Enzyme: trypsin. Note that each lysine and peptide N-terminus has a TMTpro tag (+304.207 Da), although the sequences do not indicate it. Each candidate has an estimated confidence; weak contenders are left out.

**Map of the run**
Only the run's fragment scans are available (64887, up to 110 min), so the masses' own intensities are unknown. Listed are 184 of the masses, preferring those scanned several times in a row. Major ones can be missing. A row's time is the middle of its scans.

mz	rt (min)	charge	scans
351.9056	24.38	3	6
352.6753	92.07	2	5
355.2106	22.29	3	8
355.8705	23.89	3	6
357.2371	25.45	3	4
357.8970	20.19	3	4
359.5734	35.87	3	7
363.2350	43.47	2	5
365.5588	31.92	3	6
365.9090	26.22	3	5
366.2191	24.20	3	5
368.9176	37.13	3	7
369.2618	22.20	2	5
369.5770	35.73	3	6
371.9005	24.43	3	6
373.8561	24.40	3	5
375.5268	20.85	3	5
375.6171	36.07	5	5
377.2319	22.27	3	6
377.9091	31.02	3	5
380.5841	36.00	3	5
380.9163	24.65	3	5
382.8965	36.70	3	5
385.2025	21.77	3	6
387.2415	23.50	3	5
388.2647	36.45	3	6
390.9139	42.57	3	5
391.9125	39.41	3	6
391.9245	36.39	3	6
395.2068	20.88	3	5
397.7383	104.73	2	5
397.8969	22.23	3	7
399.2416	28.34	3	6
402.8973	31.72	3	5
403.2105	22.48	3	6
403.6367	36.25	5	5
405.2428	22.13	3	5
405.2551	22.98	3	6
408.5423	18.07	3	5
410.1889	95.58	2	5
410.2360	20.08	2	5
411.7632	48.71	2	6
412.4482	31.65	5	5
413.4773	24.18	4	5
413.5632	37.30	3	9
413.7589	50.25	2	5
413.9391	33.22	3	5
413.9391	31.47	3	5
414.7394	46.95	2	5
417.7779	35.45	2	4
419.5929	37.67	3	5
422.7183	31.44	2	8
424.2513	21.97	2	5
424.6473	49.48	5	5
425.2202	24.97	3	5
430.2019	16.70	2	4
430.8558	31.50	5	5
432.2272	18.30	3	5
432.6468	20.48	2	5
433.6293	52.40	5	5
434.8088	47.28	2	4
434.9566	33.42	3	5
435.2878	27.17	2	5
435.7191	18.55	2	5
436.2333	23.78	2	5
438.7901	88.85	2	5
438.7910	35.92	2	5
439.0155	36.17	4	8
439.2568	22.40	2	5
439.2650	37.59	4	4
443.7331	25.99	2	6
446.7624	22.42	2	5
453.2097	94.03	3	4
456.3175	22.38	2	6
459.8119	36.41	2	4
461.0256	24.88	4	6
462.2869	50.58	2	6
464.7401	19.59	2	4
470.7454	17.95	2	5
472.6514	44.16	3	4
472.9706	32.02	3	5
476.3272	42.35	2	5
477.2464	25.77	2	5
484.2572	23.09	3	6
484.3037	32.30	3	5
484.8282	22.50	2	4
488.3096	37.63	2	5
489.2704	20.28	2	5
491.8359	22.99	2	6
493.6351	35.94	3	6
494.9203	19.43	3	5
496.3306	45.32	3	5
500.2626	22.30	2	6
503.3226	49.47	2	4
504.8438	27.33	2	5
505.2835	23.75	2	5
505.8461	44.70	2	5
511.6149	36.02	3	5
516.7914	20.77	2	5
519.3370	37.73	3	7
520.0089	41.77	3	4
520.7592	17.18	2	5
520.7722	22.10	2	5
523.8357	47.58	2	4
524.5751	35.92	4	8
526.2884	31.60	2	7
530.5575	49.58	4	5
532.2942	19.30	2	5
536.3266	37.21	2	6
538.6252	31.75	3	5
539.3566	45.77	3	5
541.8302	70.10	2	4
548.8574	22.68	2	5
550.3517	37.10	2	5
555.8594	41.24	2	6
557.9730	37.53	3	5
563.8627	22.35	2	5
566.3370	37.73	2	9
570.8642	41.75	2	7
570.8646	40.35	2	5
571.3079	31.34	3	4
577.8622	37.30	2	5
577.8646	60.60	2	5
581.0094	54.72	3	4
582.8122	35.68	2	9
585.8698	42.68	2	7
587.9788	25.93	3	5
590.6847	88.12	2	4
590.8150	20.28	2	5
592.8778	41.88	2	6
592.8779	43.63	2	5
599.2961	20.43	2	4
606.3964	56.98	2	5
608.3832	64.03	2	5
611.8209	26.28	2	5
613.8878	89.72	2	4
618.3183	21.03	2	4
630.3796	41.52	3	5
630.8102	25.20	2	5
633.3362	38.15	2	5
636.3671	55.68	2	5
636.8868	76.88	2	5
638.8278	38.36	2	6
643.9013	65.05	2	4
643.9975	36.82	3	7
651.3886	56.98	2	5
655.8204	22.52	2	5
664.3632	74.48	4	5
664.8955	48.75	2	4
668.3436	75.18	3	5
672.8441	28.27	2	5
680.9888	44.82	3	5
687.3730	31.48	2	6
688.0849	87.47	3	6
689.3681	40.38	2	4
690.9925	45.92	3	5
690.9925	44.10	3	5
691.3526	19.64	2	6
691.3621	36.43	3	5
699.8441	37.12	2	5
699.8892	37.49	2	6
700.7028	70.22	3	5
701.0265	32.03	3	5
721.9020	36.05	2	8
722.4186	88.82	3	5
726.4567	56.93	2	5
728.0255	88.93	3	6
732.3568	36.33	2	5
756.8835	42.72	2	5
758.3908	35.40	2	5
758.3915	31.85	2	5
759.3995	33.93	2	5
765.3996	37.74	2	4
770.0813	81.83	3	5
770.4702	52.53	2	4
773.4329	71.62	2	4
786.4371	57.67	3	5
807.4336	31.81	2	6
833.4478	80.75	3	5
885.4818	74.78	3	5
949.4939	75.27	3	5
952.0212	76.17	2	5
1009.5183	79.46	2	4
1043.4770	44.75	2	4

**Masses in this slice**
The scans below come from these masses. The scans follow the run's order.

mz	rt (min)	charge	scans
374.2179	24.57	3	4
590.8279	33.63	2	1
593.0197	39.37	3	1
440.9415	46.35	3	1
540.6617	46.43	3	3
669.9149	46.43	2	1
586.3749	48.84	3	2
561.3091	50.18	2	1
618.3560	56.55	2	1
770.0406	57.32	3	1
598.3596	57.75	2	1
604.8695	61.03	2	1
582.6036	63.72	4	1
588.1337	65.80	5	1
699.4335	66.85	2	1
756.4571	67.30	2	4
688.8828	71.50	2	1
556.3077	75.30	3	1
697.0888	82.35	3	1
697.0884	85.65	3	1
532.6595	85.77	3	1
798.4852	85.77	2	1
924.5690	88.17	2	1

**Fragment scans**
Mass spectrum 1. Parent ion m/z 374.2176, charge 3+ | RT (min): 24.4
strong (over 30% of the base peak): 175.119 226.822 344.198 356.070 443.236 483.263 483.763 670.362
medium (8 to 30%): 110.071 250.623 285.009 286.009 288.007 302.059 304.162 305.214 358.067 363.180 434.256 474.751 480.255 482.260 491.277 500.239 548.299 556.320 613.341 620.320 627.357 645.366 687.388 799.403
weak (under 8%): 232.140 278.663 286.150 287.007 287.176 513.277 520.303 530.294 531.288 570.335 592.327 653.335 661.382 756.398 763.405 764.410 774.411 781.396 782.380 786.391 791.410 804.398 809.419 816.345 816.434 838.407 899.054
First choice: EGGIRER
Assignment confidence: fairly high, 95%
Interpreted peaks:
| m/z | ion |
|---|---|
| 175.119 | y1 |
| 278.663 | y4-NH3^2 |
| 286.150 | y2-H2O |
| 287.176 | y4^2 |
| 304.162 | y2 |
| 305.214 | cleaved tag |
| 344.198 | y6^2 |
| 434.256 | b1 |
| 443.236 | y3-NH3 |
| 491.277 | b2 |
| 520.303 | a3 |
| 530.294 | b3-H2O |
| 548.299 | b3 |
| 556.320 | y4-NH3 |
| 613.341 | y5-NH3 |
| 661.382 | b4 |
| 670.362 | y6-NH3 |
| 687.388 | y6 |

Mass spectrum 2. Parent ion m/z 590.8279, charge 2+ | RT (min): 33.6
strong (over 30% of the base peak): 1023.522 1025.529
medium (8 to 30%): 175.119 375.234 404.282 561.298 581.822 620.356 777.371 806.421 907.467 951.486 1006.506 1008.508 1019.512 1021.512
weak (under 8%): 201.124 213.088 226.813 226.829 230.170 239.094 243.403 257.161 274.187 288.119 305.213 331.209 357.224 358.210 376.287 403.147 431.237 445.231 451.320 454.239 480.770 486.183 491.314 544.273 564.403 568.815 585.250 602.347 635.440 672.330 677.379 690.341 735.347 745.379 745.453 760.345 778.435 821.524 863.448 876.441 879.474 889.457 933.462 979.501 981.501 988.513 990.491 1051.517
First choice: VSEGQ(deam)TVR
Assignment confidence: high, 99%
Interpreted peaks:
| m/z | ion |
|---|---|
| 175.119 | y1 |
| 257.161 | y2-NH3 |
| 274.187 | y2 |
| 288.119 | GQ(deam)T internal |
| 305.213 | cleaved tag |
| 357.224 | y3-H2O |
| 358.210 | y3-NH3 |
| 375.234 | y3 |
| 376.287 | a1 |
| 403.147 | SEGQ(deam) internal |
| 404.282 | b1 |
| 491.314 | b2 |
| 544.273 | y5-NH3 |
| 561.298 | y5 |
| 581.822 | precursor-H2O^2 |
| 602.347 | b3-H2O |
| 620.356 | b3 |
| 672.330 | y6-H2O |
| 677.379 | b4 |
| 690.341 | y6 |
| 760.345 | y7-NH3 |
| 777.371 | y7 |
| 806.421 | b5 |
| 879.474 | a6 |
| 889.457 | b6-H2O |
| 907.467 | b6 |

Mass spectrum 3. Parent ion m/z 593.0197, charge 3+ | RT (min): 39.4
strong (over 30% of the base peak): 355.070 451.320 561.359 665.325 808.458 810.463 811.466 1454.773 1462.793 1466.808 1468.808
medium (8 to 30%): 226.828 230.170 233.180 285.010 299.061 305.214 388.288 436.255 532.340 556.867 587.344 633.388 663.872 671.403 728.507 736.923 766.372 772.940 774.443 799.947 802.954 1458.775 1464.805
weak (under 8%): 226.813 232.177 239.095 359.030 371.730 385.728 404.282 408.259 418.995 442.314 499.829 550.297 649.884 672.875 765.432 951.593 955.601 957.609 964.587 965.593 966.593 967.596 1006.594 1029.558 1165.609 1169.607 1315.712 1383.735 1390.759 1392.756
First choice: MNDTQKK
Assignment confidence: fairly high, 90%
Interpreted peaks:
| m/z | ion |
|---|---|
| 305.214 | cleaved tag |
| 408.259 | a1 |
| 436.255 | b1 |
| 442.314 | y2^2 |
| 451.320 | y1 |
| 550.297 | b2 |
| 556.867 | y4^2 |
| 587.344 | precursor-NH3^3 |
| 663.872 | b6^2 |
| 665.325 | b3 |
| 671.403 | y6^2 |
| 766.372 | b4 |

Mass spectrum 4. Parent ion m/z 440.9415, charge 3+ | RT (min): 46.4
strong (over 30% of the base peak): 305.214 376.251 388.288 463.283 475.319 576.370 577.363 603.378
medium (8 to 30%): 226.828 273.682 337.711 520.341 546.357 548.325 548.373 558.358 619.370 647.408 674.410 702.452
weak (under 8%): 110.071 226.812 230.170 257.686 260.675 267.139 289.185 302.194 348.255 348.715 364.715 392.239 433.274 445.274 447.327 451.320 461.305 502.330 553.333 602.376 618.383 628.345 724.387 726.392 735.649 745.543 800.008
First choice: ASLAPGS(-h2o)K
Assignment confidence: fairly high, 90%
Interpreted peaks:
| m/z | ion |
|---|---|
| 260.675 | y2^2 |
| 289.185 | y3^2 |
| 305.214 | cleaved tag |
| 337.711 | y4^2 |
| 348.255 | a1 |
| 364.715 | y5-NH3^2 |
| 376.251 | b1 |
| 445.274 | b2-H2O |
| 451.320 | y1 |
| 463.283 | b2 |
| 502.330 | y2-H2O |
| 520.341 | y2 |
| 548.373 | a3 |
| 558.358 | b3-H2O |
| 576.370 | b3 |
| 577.363 | y3 |
| 647.408 | b4 |
| 674.410 | y4 |

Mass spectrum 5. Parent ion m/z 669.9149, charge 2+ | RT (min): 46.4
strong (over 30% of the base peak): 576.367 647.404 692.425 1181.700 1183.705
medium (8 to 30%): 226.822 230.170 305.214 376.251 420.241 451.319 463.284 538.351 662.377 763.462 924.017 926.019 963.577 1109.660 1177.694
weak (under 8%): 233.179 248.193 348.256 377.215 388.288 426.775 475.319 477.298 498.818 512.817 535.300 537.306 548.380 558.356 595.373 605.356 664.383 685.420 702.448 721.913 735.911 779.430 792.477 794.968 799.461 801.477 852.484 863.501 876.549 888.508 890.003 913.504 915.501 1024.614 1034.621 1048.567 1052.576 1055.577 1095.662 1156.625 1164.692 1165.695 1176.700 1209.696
Against scan 4, the neutral mass is about 18.01 Da heavier. Shared peaks include scan 4's b1, b2, b3, b4 and y1. Moved by the same mass: that scan's y2 to 538.351, y3 to 595.373, y4 to 692.425.
First choice: ASLAPGSK
Assignment confidence: high, 99%
Interpreted peaks:
| m/z | ion |
|---|---|
| 305.214 | cleaved tag |
| 348.256 | a1 |
| 376.251 | b1 |
| 451.319 | y1 |
| 463.284 | b2 |
| 538.351 | y2 |
| 558.356 | b3-H2O |
| 576.367 | b3 |
| 595.373 | y3 |
| 647.404 | b4 |
| 692.425 | y4 |
| 763.462 | y5 |
| 801.477 | b6 |
| 876.549 | y6 |
| 888.508 | b7 |
| 963.577 | y7 |
Probable co-eluting peptide: DKTAANNFSK [z=3] - y3 685.420, y4 799.461, y5 913.504, y7 1055.577, b5 1095.662, y8 1156.625

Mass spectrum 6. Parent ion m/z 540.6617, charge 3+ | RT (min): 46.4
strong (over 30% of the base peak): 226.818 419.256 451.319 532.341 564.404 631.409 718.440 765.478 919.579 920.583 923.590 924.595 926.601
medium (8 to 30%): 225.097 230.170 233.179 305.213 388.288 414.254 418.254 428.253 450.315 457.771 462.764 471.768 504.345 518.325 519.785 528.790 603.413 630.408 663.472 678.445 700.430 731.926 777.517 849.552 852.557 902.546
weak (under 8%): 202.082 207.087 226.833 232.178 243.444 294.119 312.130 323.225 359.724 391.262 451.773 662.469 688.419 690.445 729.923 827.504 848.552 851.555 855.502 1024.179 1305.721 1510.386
First choice: NLVSHSNIK
Assignment confidence: high, 99%
Interpreted peaks:
| m/z | ion |
|---|---|
| 202.082 | SN internal |
| 207.087 | SH-H2O internal |
| 225.097 | SH internal |
| 294.119 | SHS-H2O internal |
| 305.213 | cleaved tag |
| 312.130 | SHS internal |
| 391.262 | a1 |
| 419.256 | b1 |
| 428.253 | b5^2 |
| 451.319 | y1 |
| 451.773 | y5^2 |
| 462.764 | b6-H2O^2 |
| 471.768 | b6^2 |
| 504.345 | a2 |
| 519.785 | b7-H2O^2 |
| 528.790 | b7^2 |
| 532.341 | b2 |
| 564.404 | y2 |
| 603.413 | a3 |
| 631.409 | b3 |
| 678.445 | y3 |
| 690.445 | a4 |
| 700.430 | b4-H2O |
| 718.440 | b4 |
| 765.478 | y4 |
| 827.504 | a5 |
| 855.502 | b5 |

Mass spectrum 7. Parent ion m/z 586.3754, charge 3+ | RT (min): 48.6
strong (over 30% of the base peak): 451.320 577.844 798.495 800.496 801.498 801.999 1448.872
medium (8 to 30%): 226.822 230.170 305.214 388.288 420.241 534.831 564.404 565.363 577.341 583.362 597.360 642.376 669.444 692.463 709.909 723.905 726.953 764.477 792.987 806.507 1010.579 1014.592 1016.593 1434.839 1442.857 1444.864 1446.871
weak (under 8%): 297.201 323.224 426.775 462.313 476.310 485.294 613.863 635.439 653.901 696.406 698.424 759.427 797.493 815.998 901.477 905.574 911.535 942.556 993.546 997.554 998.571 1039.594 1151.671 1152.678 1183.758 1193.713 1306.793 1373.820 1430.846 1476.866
First choice: DKVNGALK
Assignment confidence: high, 99%
Interpreted peaks:
| m/z | ion |
|---|---|
| 305.214 | cleaved tag |
| 420.241 | b1 |
| 426.775 | b2^2 |
| 451.320 | y1 |
| 476.310 | b3^2 |
| 564.404 | y2 |
| 597.360 | b6^2 |
| 635.439 | y3 |
| 653.901 | b7^2 |
| 669.444 | y7^2 |
| 692.463 | y4 |
| 806.507 | y5 |
| 905.574 | y6 |
| 1193.713 | b6 |
| 1306.793 | b7 |

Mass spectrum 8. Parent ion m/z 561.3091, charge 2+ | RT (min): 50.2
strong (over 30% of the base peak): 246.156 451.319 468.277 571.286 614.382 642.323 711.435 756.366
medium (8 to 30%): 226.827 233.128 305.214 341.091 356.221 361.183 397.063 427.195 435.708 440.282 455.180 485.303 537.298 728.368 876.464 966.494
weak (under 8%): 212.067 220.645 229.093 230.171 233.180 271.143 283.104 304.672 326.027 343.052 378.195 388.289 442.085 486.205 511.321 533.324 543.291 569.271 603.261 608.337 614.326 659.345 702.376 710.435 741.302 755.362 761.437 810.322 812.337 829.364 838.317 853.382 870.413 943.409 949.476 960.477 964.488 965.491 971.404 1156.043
First choice: DLIDDAR
Assignment confidence: fairly high, 90%
Interpreted peaks:
| m/z | ion |
|---|---|
| 246.156 | y2 |
| 305.214 | cleaved tag |
| 361.183 | y3 |
| 533.324 | b2 |
| 571.286 | y5-H2O |
| 702.376 | y6 |
| 761.437 | b4 |
| 876.464 | b5 |

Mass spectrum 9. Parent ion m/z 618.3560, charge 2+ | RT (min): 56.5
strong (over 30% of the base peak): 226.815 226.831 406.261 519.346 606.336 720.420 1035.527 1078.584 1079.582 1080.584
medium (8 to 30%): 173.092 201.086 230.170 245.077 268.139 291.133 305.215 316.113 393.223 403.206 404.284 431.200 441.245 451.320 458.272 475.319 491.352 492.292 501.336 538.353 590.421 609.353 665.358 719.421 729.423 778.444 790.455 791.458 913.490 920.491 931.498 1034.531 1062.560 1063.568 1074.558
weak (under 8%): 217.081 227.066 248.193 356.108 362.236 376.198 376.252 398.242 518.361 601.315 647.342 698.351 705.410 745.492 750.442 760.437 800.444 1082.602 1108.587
First choice: unassigned

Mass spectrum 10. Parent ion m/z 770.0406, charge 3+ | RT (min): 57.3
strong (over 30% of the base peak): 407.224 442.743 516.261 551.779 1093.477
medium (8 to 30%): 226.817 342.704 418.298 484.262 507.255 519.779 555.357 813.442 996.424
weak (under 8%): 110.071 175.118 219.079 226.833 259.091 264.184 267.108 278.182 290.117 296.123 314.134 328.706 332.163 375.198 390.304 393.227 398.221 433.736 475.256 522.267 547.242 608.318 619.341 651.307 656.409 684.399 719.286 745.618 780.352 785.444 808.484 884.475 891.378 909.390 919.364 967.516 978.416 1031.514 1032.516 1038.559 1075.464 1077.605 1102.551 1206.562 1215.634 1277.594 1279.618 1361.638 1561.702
First choice: LHEEAM(ox)ALPSEEEFAER
Assignment confidence: high, 99%
Interpreted peaks:
| m/z | ion |
|---|---|
| 110.071 | immonium H |
| 175.118 | y1 |
| 219.079 | AM(ox) internal |
| 259.091 | EE internal |
| 267.108 | HE internal |
| 278.182 | b2^2 |
| 290.117 | AM(ox)A internal |
| 296.123 | PSE-H2O internal |
| 314.134 | PSE internal |
| 332.163 | M(ox)AL internal |
| 342.704 | b3^2 |
| 375.198 | y3 |
| 390.304 | a1 |
| 398.221 | b4-H2O^2 |
| 407.224 | b4^2 |
| 418.298 | b1 |
| 433.736 | b5-H2O^2 |
| 442.743 | b5^2 |
| 507.255 | b6-H2O^2 |
| 516.261 | b6^2 |
| 522.267 | y4 |
| 547.242 | y9^2 |
| 551.779 | b7^2 |
| 555.357 | b2 |
| 608.318 | b8^2 |
| 651.307 | y5 |
| 656.409 | a3 |
| 684.399 | b3 |
| 719.286 | PSEEEF internal |
| 780.352 | y6 |
| 785.444 | a4 |
| 813.442 | b4 |
| 884.475 | b5 |
| 891.378 | y7-H2O |
| 909.390 | y7 |
| 967.516 | b6-CH4SO |
| 978.416 | y8-H2O |
| 996.424 | y8 |
| 1031.514 | b6 |
| 1038.559 | b7-CH4SO |
| 1075.464 | y9-H2O |
| 1093.477 | y9 |
| 1102.551 | b7 |
| 1206.562 | y10 |
| 1215.634 | b8 |
| 1277.594 | y11 |

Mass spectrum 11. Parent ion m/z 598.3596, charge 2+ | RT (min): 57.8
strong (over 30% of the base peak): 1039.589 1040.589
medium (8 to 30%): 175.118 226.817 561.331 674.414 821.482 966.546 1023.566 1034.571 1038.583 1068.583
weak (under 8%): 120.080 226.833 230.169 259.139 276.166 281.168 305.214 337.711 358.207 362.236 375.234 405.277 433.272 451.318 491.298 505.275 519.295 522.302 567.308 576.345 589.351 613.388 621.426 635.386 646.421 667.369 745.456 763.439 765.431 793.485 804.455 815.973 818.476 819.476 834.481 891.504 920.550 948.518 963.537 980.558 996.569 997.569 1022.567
First choice: GAQLFVTR
Assignment confidence: high, 99%
Interpreted peaks:
| m/z | ion |
|---|---|
| 120.080 | immonium F |
| 175.118 | y1 |
| 259.139 | y2-NH3 |
| 276.166 | y2 |
| 305.214 | cleaved tag |
| 358.207 | y3-NH3 |
| 362.236 | b1 |
| 375.234 | y3 |
| 405.277 | a2 |
| 433.272 | b2 |
| 505.275 | y4-NH3 |
| 522.302 | y4 |
| 561.331 | b3 |
| 589.351 | precursor-H2O^2 |
| 635.386 | y5 |
| 646.421 | a4 |
| 674.414 | b4 |
| 763.439 | y6 |
| 793.485 | a5 |
| 804.455 | b5-NH3 |
| 821.482 | b5 |
| 834.481 | y7 |
| 920.550 | b6 |

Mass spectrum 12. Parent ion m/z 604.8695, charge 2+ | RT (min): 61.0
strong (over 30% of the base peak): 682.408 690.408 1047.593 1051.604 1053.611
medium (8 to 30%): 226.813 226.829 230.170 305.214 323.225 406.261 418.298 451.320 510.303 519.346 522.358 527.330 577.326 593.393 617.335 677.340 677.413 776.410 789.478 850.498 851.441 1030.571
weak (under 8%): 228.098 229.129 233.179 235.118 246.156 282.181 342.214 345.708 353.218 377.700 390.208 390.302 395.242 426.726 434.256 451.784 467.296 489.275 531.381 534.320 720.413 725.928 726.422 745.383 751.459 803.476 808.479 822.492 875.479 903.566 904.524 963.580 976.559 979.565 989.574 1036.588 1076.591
First choice: TLYPALAR
Assignment confidence: fairly high, 95%
Interpreted peaks:
| m/z | ion |
|---|---|
| 229.129 | y2-NH3 |
| 246.156 | y2 |
| 305.214 | cleaved tag |
| 342.214 | y3-NH3 |
| 406.261 | b1 |
| 510.303 | y5-NH3 |
| 519.346 | b2 |
| 527.330 | y5 |
| 682.408 | b3 |
| 803.476 | y7 |
| 850.498 | b5 |
| 963.580 | b6 |
Probable co-eluting peptide: SAGGIVLTGSAAAK [z=3] - y1 451.320, y2 522.358, b4 577.326, y3 593.393, b5 690.408, y5 751.459, b6 789.478, y6 808.479

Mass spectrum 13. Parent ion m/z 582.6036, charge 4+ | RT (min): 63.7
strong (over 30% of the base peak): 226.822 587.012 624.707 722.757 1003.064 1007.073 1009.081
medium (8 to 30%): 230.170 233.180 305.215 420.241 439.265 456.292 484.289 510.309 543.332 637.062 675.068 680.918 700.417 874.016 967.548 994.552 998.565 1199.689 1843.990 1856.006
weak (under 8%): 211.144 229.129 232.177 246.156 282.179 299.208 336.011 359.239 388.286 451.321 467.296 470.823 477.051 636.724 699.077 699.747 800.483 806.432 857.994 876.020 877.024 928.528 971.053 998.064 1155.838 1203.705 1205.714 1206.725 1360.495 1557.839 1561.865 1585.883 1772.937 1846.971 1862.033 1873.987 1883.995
First choice: DKDKEVMLPLAR
Assignment confidence: high, 99%
Interpreted peaks:
| m/z | ion |
|---|---|
| 229.129 | y2-NH3 |
| 246.156 | y2 |
| 282.179 | PLA internal |
| 305.215 | cleaved tag |
| 359.239 | y3 |
| 420.241 | b1 |
| 439.265 | y4-NH3 |
| 456.292 | y4 |
| 467.296 | b4^3 |
| 484.289 | b3^2 |
| 510.309 | b5^3 |
| 543.332 | b6^3 |
| 587.012 | b7^3 |
| 624.707 | b8^3 |
| 636.724 | y11^3 |
| 637.062 | y11^3 M+1 |
| 680.918 | y9^2 |
| 700.417 | y6 |
| 928.528 | y8 |

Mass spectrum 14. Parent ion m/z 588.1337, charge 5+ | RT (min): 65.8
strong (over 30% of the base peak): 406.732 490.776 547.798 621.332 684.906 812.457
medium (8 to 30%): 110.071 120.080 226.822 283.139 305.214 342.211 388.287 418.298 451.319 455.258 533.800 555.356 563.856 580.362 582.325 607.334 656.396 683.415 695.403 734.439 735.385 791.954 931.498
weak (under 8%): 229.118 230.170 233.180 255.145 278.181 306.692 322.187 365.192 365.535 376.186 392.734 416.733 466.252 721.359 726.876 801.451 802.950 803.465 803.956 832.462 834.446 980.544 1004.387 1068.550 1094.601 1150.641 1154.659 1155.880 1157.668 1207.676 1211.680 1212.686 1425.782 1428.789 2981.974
First choice: LHGAEPANFLDVGGGANKEK
Assignment confidence: high, 99%
Interpreted peaks:
| m/z | ion |
|---|---|
| 110.071 | immonium H |
| 120.080 | immonium F |
| 229.118 | LD internal |
| 278.181 | b2^2 |
| 283.139 | PAN internal |
| 305.214 | cleaved tag |
| 306.692 | b3^2 |
| 342.211 | b4^2 |
| 376.186 | FLD internal |
| 406.732 | b5^2 |
| 418.298 | b1 |
| 451.319 | y1 |
| 455.258 | b6^2 |
| 490.776 | b7^2 |
| 547.798 | b8^2 |
| 555.356 | b2 |
| 563.856 | y4^2 |
| 580.362 | y2 |
| 621.332 | b9^2 |
| 656.396 | y7^2 |
| 683.415 | b4 |
| 684.906 | y8^2 |
| 726.876 | b11-NH3^2 |
| 734.439 | y9^2 |
| 735.385 | b11^2 |
| 791.954 | y10^2 |
| 812.457 | b5 |
| 980.544 | b7 |

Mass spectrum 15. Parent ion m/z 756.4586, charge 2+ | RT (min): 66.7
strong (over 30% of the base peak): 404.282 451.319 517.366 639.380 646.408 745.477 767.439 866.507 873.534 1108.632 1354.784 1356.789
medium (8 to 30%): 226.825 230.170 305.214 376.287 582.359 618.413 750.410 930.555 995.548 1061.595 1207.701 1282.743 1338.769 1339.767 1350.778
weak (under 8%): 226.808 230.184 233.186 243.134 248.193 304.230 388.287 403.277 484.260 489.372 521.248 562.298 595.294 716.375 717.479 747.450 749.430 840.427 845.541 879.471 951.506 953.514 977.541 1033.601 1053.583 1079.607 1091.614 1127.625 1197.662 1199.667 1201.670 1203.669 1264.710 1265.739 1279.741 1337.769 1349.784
First choice: VLEVQGMK
Assignment confidence: high, 99%
Interpreted peaks:
| m/z | ion |
|---|---|
| 243.134 | LE internal |
| 305.214 | cleaved tag |
| 376.287 | a1 |
| 404.282 | b1 |
| 451.319 | y1 |
| 489.372 | a2 |
| 517.366 | b2 |
| 582.359 | y2 |
| 618.413 | a3 |
| 639.380 | y3 |
| 646.408 | b3 |
| 717.479 | a4 |
| 745.477 | b4 |
| 747.450 | precursor-H2O^2 |
| 749.430 | y4-H2O |
| 750.410 | y4-NH3 |
| 767.439 | y4 |
| 845.541 | a5 |
| 866.507 | y5 |
| 873.534 | b5 |
| 930.555 | b6 |
| 977.541 | y6-H2O |
| 995.548 | y6 |
| 1033.601 | a7 |
| 1061.595 | b7 |
| 1091.614 | y7-NH3 |
| 1108.632 | y7 |

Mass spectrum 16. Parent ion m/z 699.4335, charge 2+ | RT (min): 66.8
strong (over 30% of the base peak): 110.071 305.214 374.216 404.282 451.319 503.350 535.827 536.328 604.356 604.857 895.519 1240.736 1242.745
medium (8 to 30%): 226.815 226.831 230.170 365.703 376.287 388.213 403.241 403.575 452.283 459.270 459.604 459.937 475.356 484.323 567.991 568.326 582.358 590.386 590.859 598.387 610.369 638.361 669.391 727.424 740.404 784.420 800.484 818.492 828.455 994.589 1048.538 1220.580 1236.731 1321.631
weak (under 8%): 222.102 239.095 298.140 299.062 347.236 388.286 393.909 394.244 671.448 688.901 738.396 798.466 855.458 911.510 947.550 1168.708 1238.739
First choice: VVPAEFK
Assignment confidence: high, 99%
Interpreted peaks:
| m/z | ion |
|---|---|
| 298.140 | PAE internal |
| 305.214 | cleaved tag |
| 376.287 | a1 |
| 404.282 | b1 |
| 451.319 | y1 |
| 475.356 | a2 |
| 503.350 | b2 |
| 598.387 | y2 |
| 727.424 | y3 |
| 798.466 | y4 |
| 800.484 | b5 |
| 895.519 | y5 |
| 947.550 | b6 |
| 994.589 | y6 |

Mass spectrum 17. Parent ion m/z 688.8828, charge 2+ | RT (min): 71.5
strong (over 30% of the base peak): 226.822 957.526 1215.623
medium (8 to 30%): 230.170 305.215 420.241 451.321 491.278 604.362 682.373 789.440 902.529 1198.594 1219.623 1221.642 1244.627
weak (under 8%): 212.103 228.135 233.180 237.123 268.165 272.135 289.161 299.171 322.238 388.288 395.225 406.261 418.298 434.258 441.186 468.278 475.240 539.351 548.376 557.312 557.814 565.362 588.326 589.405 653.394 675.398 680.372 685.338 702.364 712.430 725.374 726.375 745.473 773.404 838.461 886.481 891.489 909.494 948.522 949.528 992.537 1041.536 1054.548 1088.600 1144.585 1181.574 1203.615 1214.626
First choice: DAIANLWNR
Assignment confidence: high, 99%
Interpreted peaks:
| m/z | ion |
|---|---|
| 272.135 | y2-NH3 |
| 289.161 | y2 |
| 299.171 | IAN internal |
| 305.215 | cleaved tag |
| 420.241 | b1 |
| 475.240 | y3 |
| 491.278 | b2 |
| 588.326 | y4 |
| 604.362 | b3 |
| 675.398 | b4 |
| 680.372 | precursor-NH3^2 |
| 685.338 | y5-NH3 |
| 702.364 | y5 |
| 773.404 | y6 |
| 789.440 | b5 |
| 886.481 | y7 |
| 902.529 | b6 |
| 957.526 | y8 |
| 1088.600 | b7 |

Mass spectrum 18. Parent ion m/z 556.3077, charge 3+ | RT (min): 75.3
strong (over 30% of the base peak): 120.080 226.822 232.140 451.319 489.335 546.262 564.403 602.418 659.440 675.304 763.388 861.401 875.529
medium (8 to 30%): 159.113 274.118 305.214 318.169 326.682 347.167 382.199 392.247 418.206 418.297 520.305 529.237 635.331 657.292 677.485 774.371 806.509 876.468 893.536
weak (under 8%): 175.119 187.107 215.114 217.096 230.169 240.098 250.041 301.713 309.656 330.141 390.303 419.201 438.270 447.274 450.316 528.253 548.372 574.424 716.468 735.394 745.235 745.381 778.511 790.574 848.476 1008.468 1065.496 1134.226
First choice: LALGFSVEQADGR
Assignment confidence: high, 99%
Interpreted peaks:
| m/z | ion |
|---|---|
| 120.080 | immonium F |
| 159.113 | SV-CO internal |
| 175.119 | y1 |
| 187.107 | SV internal |
| 215.114 | y2-NH3 |
| 232.140 | y2 |
| 305.214 | cleaved tag |
| 330.141 | y3-NH3 |
| 347.167 | y3 |
| 390.303 | a1 |
| 418.206 | y4 |
| 418.297 | b1 |
| 489.335 | b2 |
| 528.253 | y5-H2O |
| 529.237 | y5-NH3 |
| 546.262 | y5 |
| 574.424 | a3 |
| 602.418 | b3 |
| 657.292 | y6-H2O |
| 659.440 | b4 |
| 675.304 | y6 |
| 774.371 | y7 |
| 778.511 | a5 |
| 806.509 | b5 |
| 861.401 | y8 |
| 875.529 | b6-H2O |
| 893.536 | b6 |
| 1008.468 | y9 |
| 1065.496 | y10 |
Probable co-eluting peptide: SQDQLLLIK [z=3] - y1 451.319, b2 520.305, y2 564.403, b3 635.331, y3 677.485, b4 763.388, y4 790.574, b5 876.468

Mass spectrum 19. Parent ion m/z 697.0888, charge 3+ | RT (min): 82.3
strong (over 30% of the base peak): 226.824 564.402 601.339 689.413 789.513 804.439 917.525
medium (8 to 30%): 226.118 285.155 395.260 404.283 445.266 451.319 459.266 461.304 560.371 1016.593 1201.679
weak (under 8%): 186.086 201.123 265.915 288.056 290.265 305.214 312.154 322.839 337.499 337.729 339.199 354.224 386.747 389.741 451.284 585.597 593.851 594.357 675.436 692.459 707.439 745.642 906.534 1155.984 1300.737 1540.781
First choice: VGVEN(deam)LVNAVPQLK
Assignment confidence: high, 99%
Interpreted peaks:
| m/z | ion |
|---|---|
| 186.086 | NA internal |
| 226.118 | PQ internal |
| 285.155 | VNA internal |
| 305.214 | cleaved tag |
| 339.199 | PQL internal |
| 386.747 | y4-NH3^2 |
| 395.260 | y4^2 |
| 404.283 | b1 |
| 451.319 | y1 |
| 461.304 | b2 |
| 560.371 | b3 |
| 564.402 | y2 |
| 675.436 | y3-NH3 |
| 689.413 | b4 |
| 692.459 | y3 |
| 789.513 | y4 |
| 804.439 | b5 |
| 917.525 | b6 |
| 1016.593 | b7 |
| 1201.679 | b9 |
| 1300.737 | b10 |

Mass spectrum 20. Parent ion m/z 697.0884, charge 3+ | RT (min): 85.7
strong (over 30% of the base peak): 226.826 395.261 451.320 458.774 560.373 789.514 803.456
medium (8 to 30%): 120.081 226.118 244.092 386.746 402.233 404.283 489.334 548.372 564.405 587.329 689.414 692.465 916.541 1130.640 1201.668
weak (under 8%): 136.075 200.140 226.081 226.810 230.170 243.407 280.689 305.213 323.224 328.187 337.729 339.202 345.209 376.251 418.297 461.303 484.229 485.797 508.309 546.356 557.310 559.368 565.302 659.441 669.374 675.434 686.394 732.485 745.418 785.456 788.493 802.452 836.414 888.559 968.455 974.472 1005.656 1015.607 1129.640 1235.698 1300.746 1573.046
The same precursor as scan 19, but 3 min later. A modification may sit on another residue here, which would move the fragments between the two sites. Recurring here: that scan's b4, b9, b10, y1, y2, y3, y4 and y4^2.
First choice: VGVENLVN(deam)AVPQLK
Assignment confidence: high, 98%
Interpreted peaks:
| m/z | ion |
|---|---|
| 226.081 | EN-H2O internal |
| 226.118 | PQ internal |
| 244.092 | EN internal |
| 305.213 | cleaved tag |
| 328.187 | LVN(deam) internal |
| 339.202 | PQL internal |
| 386.746 | y4-NH3^2 |
| 395.261 | y4^2 |
| 404.283 | b1 |
| 451.320 | y1 |
| 461.303 | b2 |
| 560.373 | b3 |
| 564.405 | y2 |
| 675.434 | y3-NH3 |
| 689.414 | b4 |
| 692.465 | y3 |
| 789.514 | y4 |
| 803.456 | b5 |
| 916.541 | b6 |
| 1015.607 | b7 |
| 1130.640 | b8 |
| 1201.668 | b9 |
| 1300.746 | b10 |

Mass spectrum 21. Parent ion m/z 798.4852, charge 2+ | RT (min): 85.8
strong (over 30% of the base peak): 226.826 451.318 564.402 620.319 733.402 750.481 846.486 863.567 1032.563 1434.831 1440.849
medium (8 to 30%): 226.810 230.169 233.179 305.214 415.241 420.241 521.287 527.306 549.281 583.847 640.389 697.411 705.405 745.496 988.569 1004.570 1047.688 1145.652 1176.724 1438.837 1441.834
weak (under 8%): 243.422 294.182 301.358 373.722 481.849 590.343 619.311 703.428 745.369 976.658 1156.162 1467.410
First choice: DEALLWLK
Assignment confidence: high, 99%
Interpreted peaks:
| m/z | ion |
|---|---|
| 305.214 | cleaved tag |
| 420.241 | b1 |
| 451.318 | y1 |
| 521.287 | a2 |
| 549.281 | b2 |
| 564.402 | y2 |
| 620.319 | b3 |
| 705.405 | a4 |
| 733.402 | b4 |
| 750.481 | y3 |
| 846.486 | b5 |
| 863.567 | y4 |
| 1004.570 | a6 |
| 1032.563 | b6 |
| 1047.688 | y6 |
| 1145.652 | b7 |
| 1176.724 | y7 |

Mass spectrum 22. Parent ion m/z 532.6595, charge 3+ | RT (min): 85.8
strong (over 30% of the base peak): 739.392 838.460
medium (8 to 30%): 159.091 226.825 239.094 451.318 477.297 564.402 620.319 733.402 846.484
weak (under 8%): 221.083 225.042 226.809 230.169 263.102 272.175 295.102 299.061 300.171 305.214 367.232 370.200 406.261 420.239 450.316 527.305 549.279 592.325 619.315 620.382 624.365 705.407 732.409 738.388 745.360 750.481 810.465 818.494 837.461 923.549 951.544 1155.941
The same neutral mass as scan 21, at another charge and at about the same time. Recurring here: scan 21's b1, b2, b3, b4, b5, y1, y2 and y3.
First choice: DEALLWLK
Assignment confidence: high, 99%
Interpreted peaks:
| m/z | ion |
|---|---|
| 159.091 | immonium W |
| 305.214 | cleaved tag |
| 367.232 | y3-NH3^2 |
| 420.239 | b1 |
| 451.318 | y1 |
| 549.279 | b2 |
| 564.402 | y2 |
| 592.325 | a3 |
| 620.319 | b3 |
| 705.407 | a4 |
| 733.402 | b4 |
| 750.481 | y3 |
| 818.494 | a5 |
| 846.484 | b5 |

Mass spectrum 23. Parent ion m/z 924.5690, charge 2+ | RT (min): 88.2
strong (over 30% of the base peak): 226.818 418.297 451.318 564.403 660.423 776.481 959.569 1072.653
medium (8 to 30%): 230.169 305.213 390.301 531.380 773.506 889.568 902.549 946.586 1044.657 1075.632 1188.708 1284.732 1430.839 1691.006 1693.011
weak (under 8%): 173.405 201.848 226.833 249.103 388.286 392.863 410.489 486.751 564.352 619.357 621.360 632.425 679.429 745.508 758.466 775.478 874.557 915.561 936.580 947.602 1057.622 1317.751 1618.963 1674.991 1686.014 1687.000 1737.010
First choice: ILEIEGLPDLK
Assignment confidence: high, 99%
Interpreted peaks:
| m/z | ion |
|---|---|
| 305.213 | cleaved tag |
| 390.301 | a1 |
| 418.297 | b1 |
| 451.318 | y1 |
| 531.380 | b2 |
| 564.403 | y2 |
| 632.425 | a3 |
| 660.423 | b3 |
| 679.429 | y3 |
| 745.508 | a4 |
| 758.466 | y4-H2O |
| 773.506 | b4 |
| 776.481 | y4 |
| 874.557 | a5 |
| 889.568 | y5 |
| 902.549 | b5 |
| 915.561 | precursor-H2O^2 |
| 946.586 | y6 |
| 959.569 | b6 |
| 1044.657 | a7 |
| 1057.622 | y7-H2O |
| 1072.653 | b7 |
| 1075.632 | y7 |
| 1188.708 | y8 |
| 1284.732 | b9 |
| 1317.751 | y9 |
| 1430.839 | y10 |

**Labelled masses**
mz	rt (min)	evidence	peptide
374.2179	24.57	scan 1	EGGIRER
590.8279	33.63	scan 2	VSEGQ(deam)TVR
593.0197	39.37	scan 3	MNDTQKK
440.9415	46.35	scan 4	ASLAPGS(-h2o)K
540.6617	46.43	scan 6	NLVSHSNIK
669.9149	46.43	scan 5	ASLAPGSK
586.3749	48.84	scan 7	DKVNGALK
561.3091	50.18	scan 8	DLIDDAR
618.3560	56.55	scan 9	unknown
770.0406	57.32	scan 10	LHEEAM(ox)ALPSEEEFAER
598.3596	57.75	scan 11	GAQLFVTR
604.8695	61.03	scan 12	TLYPALAR
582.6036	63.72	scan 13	DKDKEVMLPLAR
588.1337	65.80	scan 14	LHGAEPANFLDVGGGANKEK
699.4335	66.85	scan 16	VVPAEFK
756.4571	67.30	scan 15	VLEVQGMK
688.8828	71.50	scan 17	DAIANLWNR
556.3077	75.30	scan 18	LALGFSVEQADGR
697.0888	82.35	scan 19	VGVEN(deam)LVNAVPQLK
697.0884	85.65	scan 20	VGVENLVN(deam)AVPQLK
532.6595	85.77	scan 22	DEALLWLK
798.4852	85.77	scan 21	DEALLWLK
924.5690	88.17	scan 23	ILEIEGLPDLK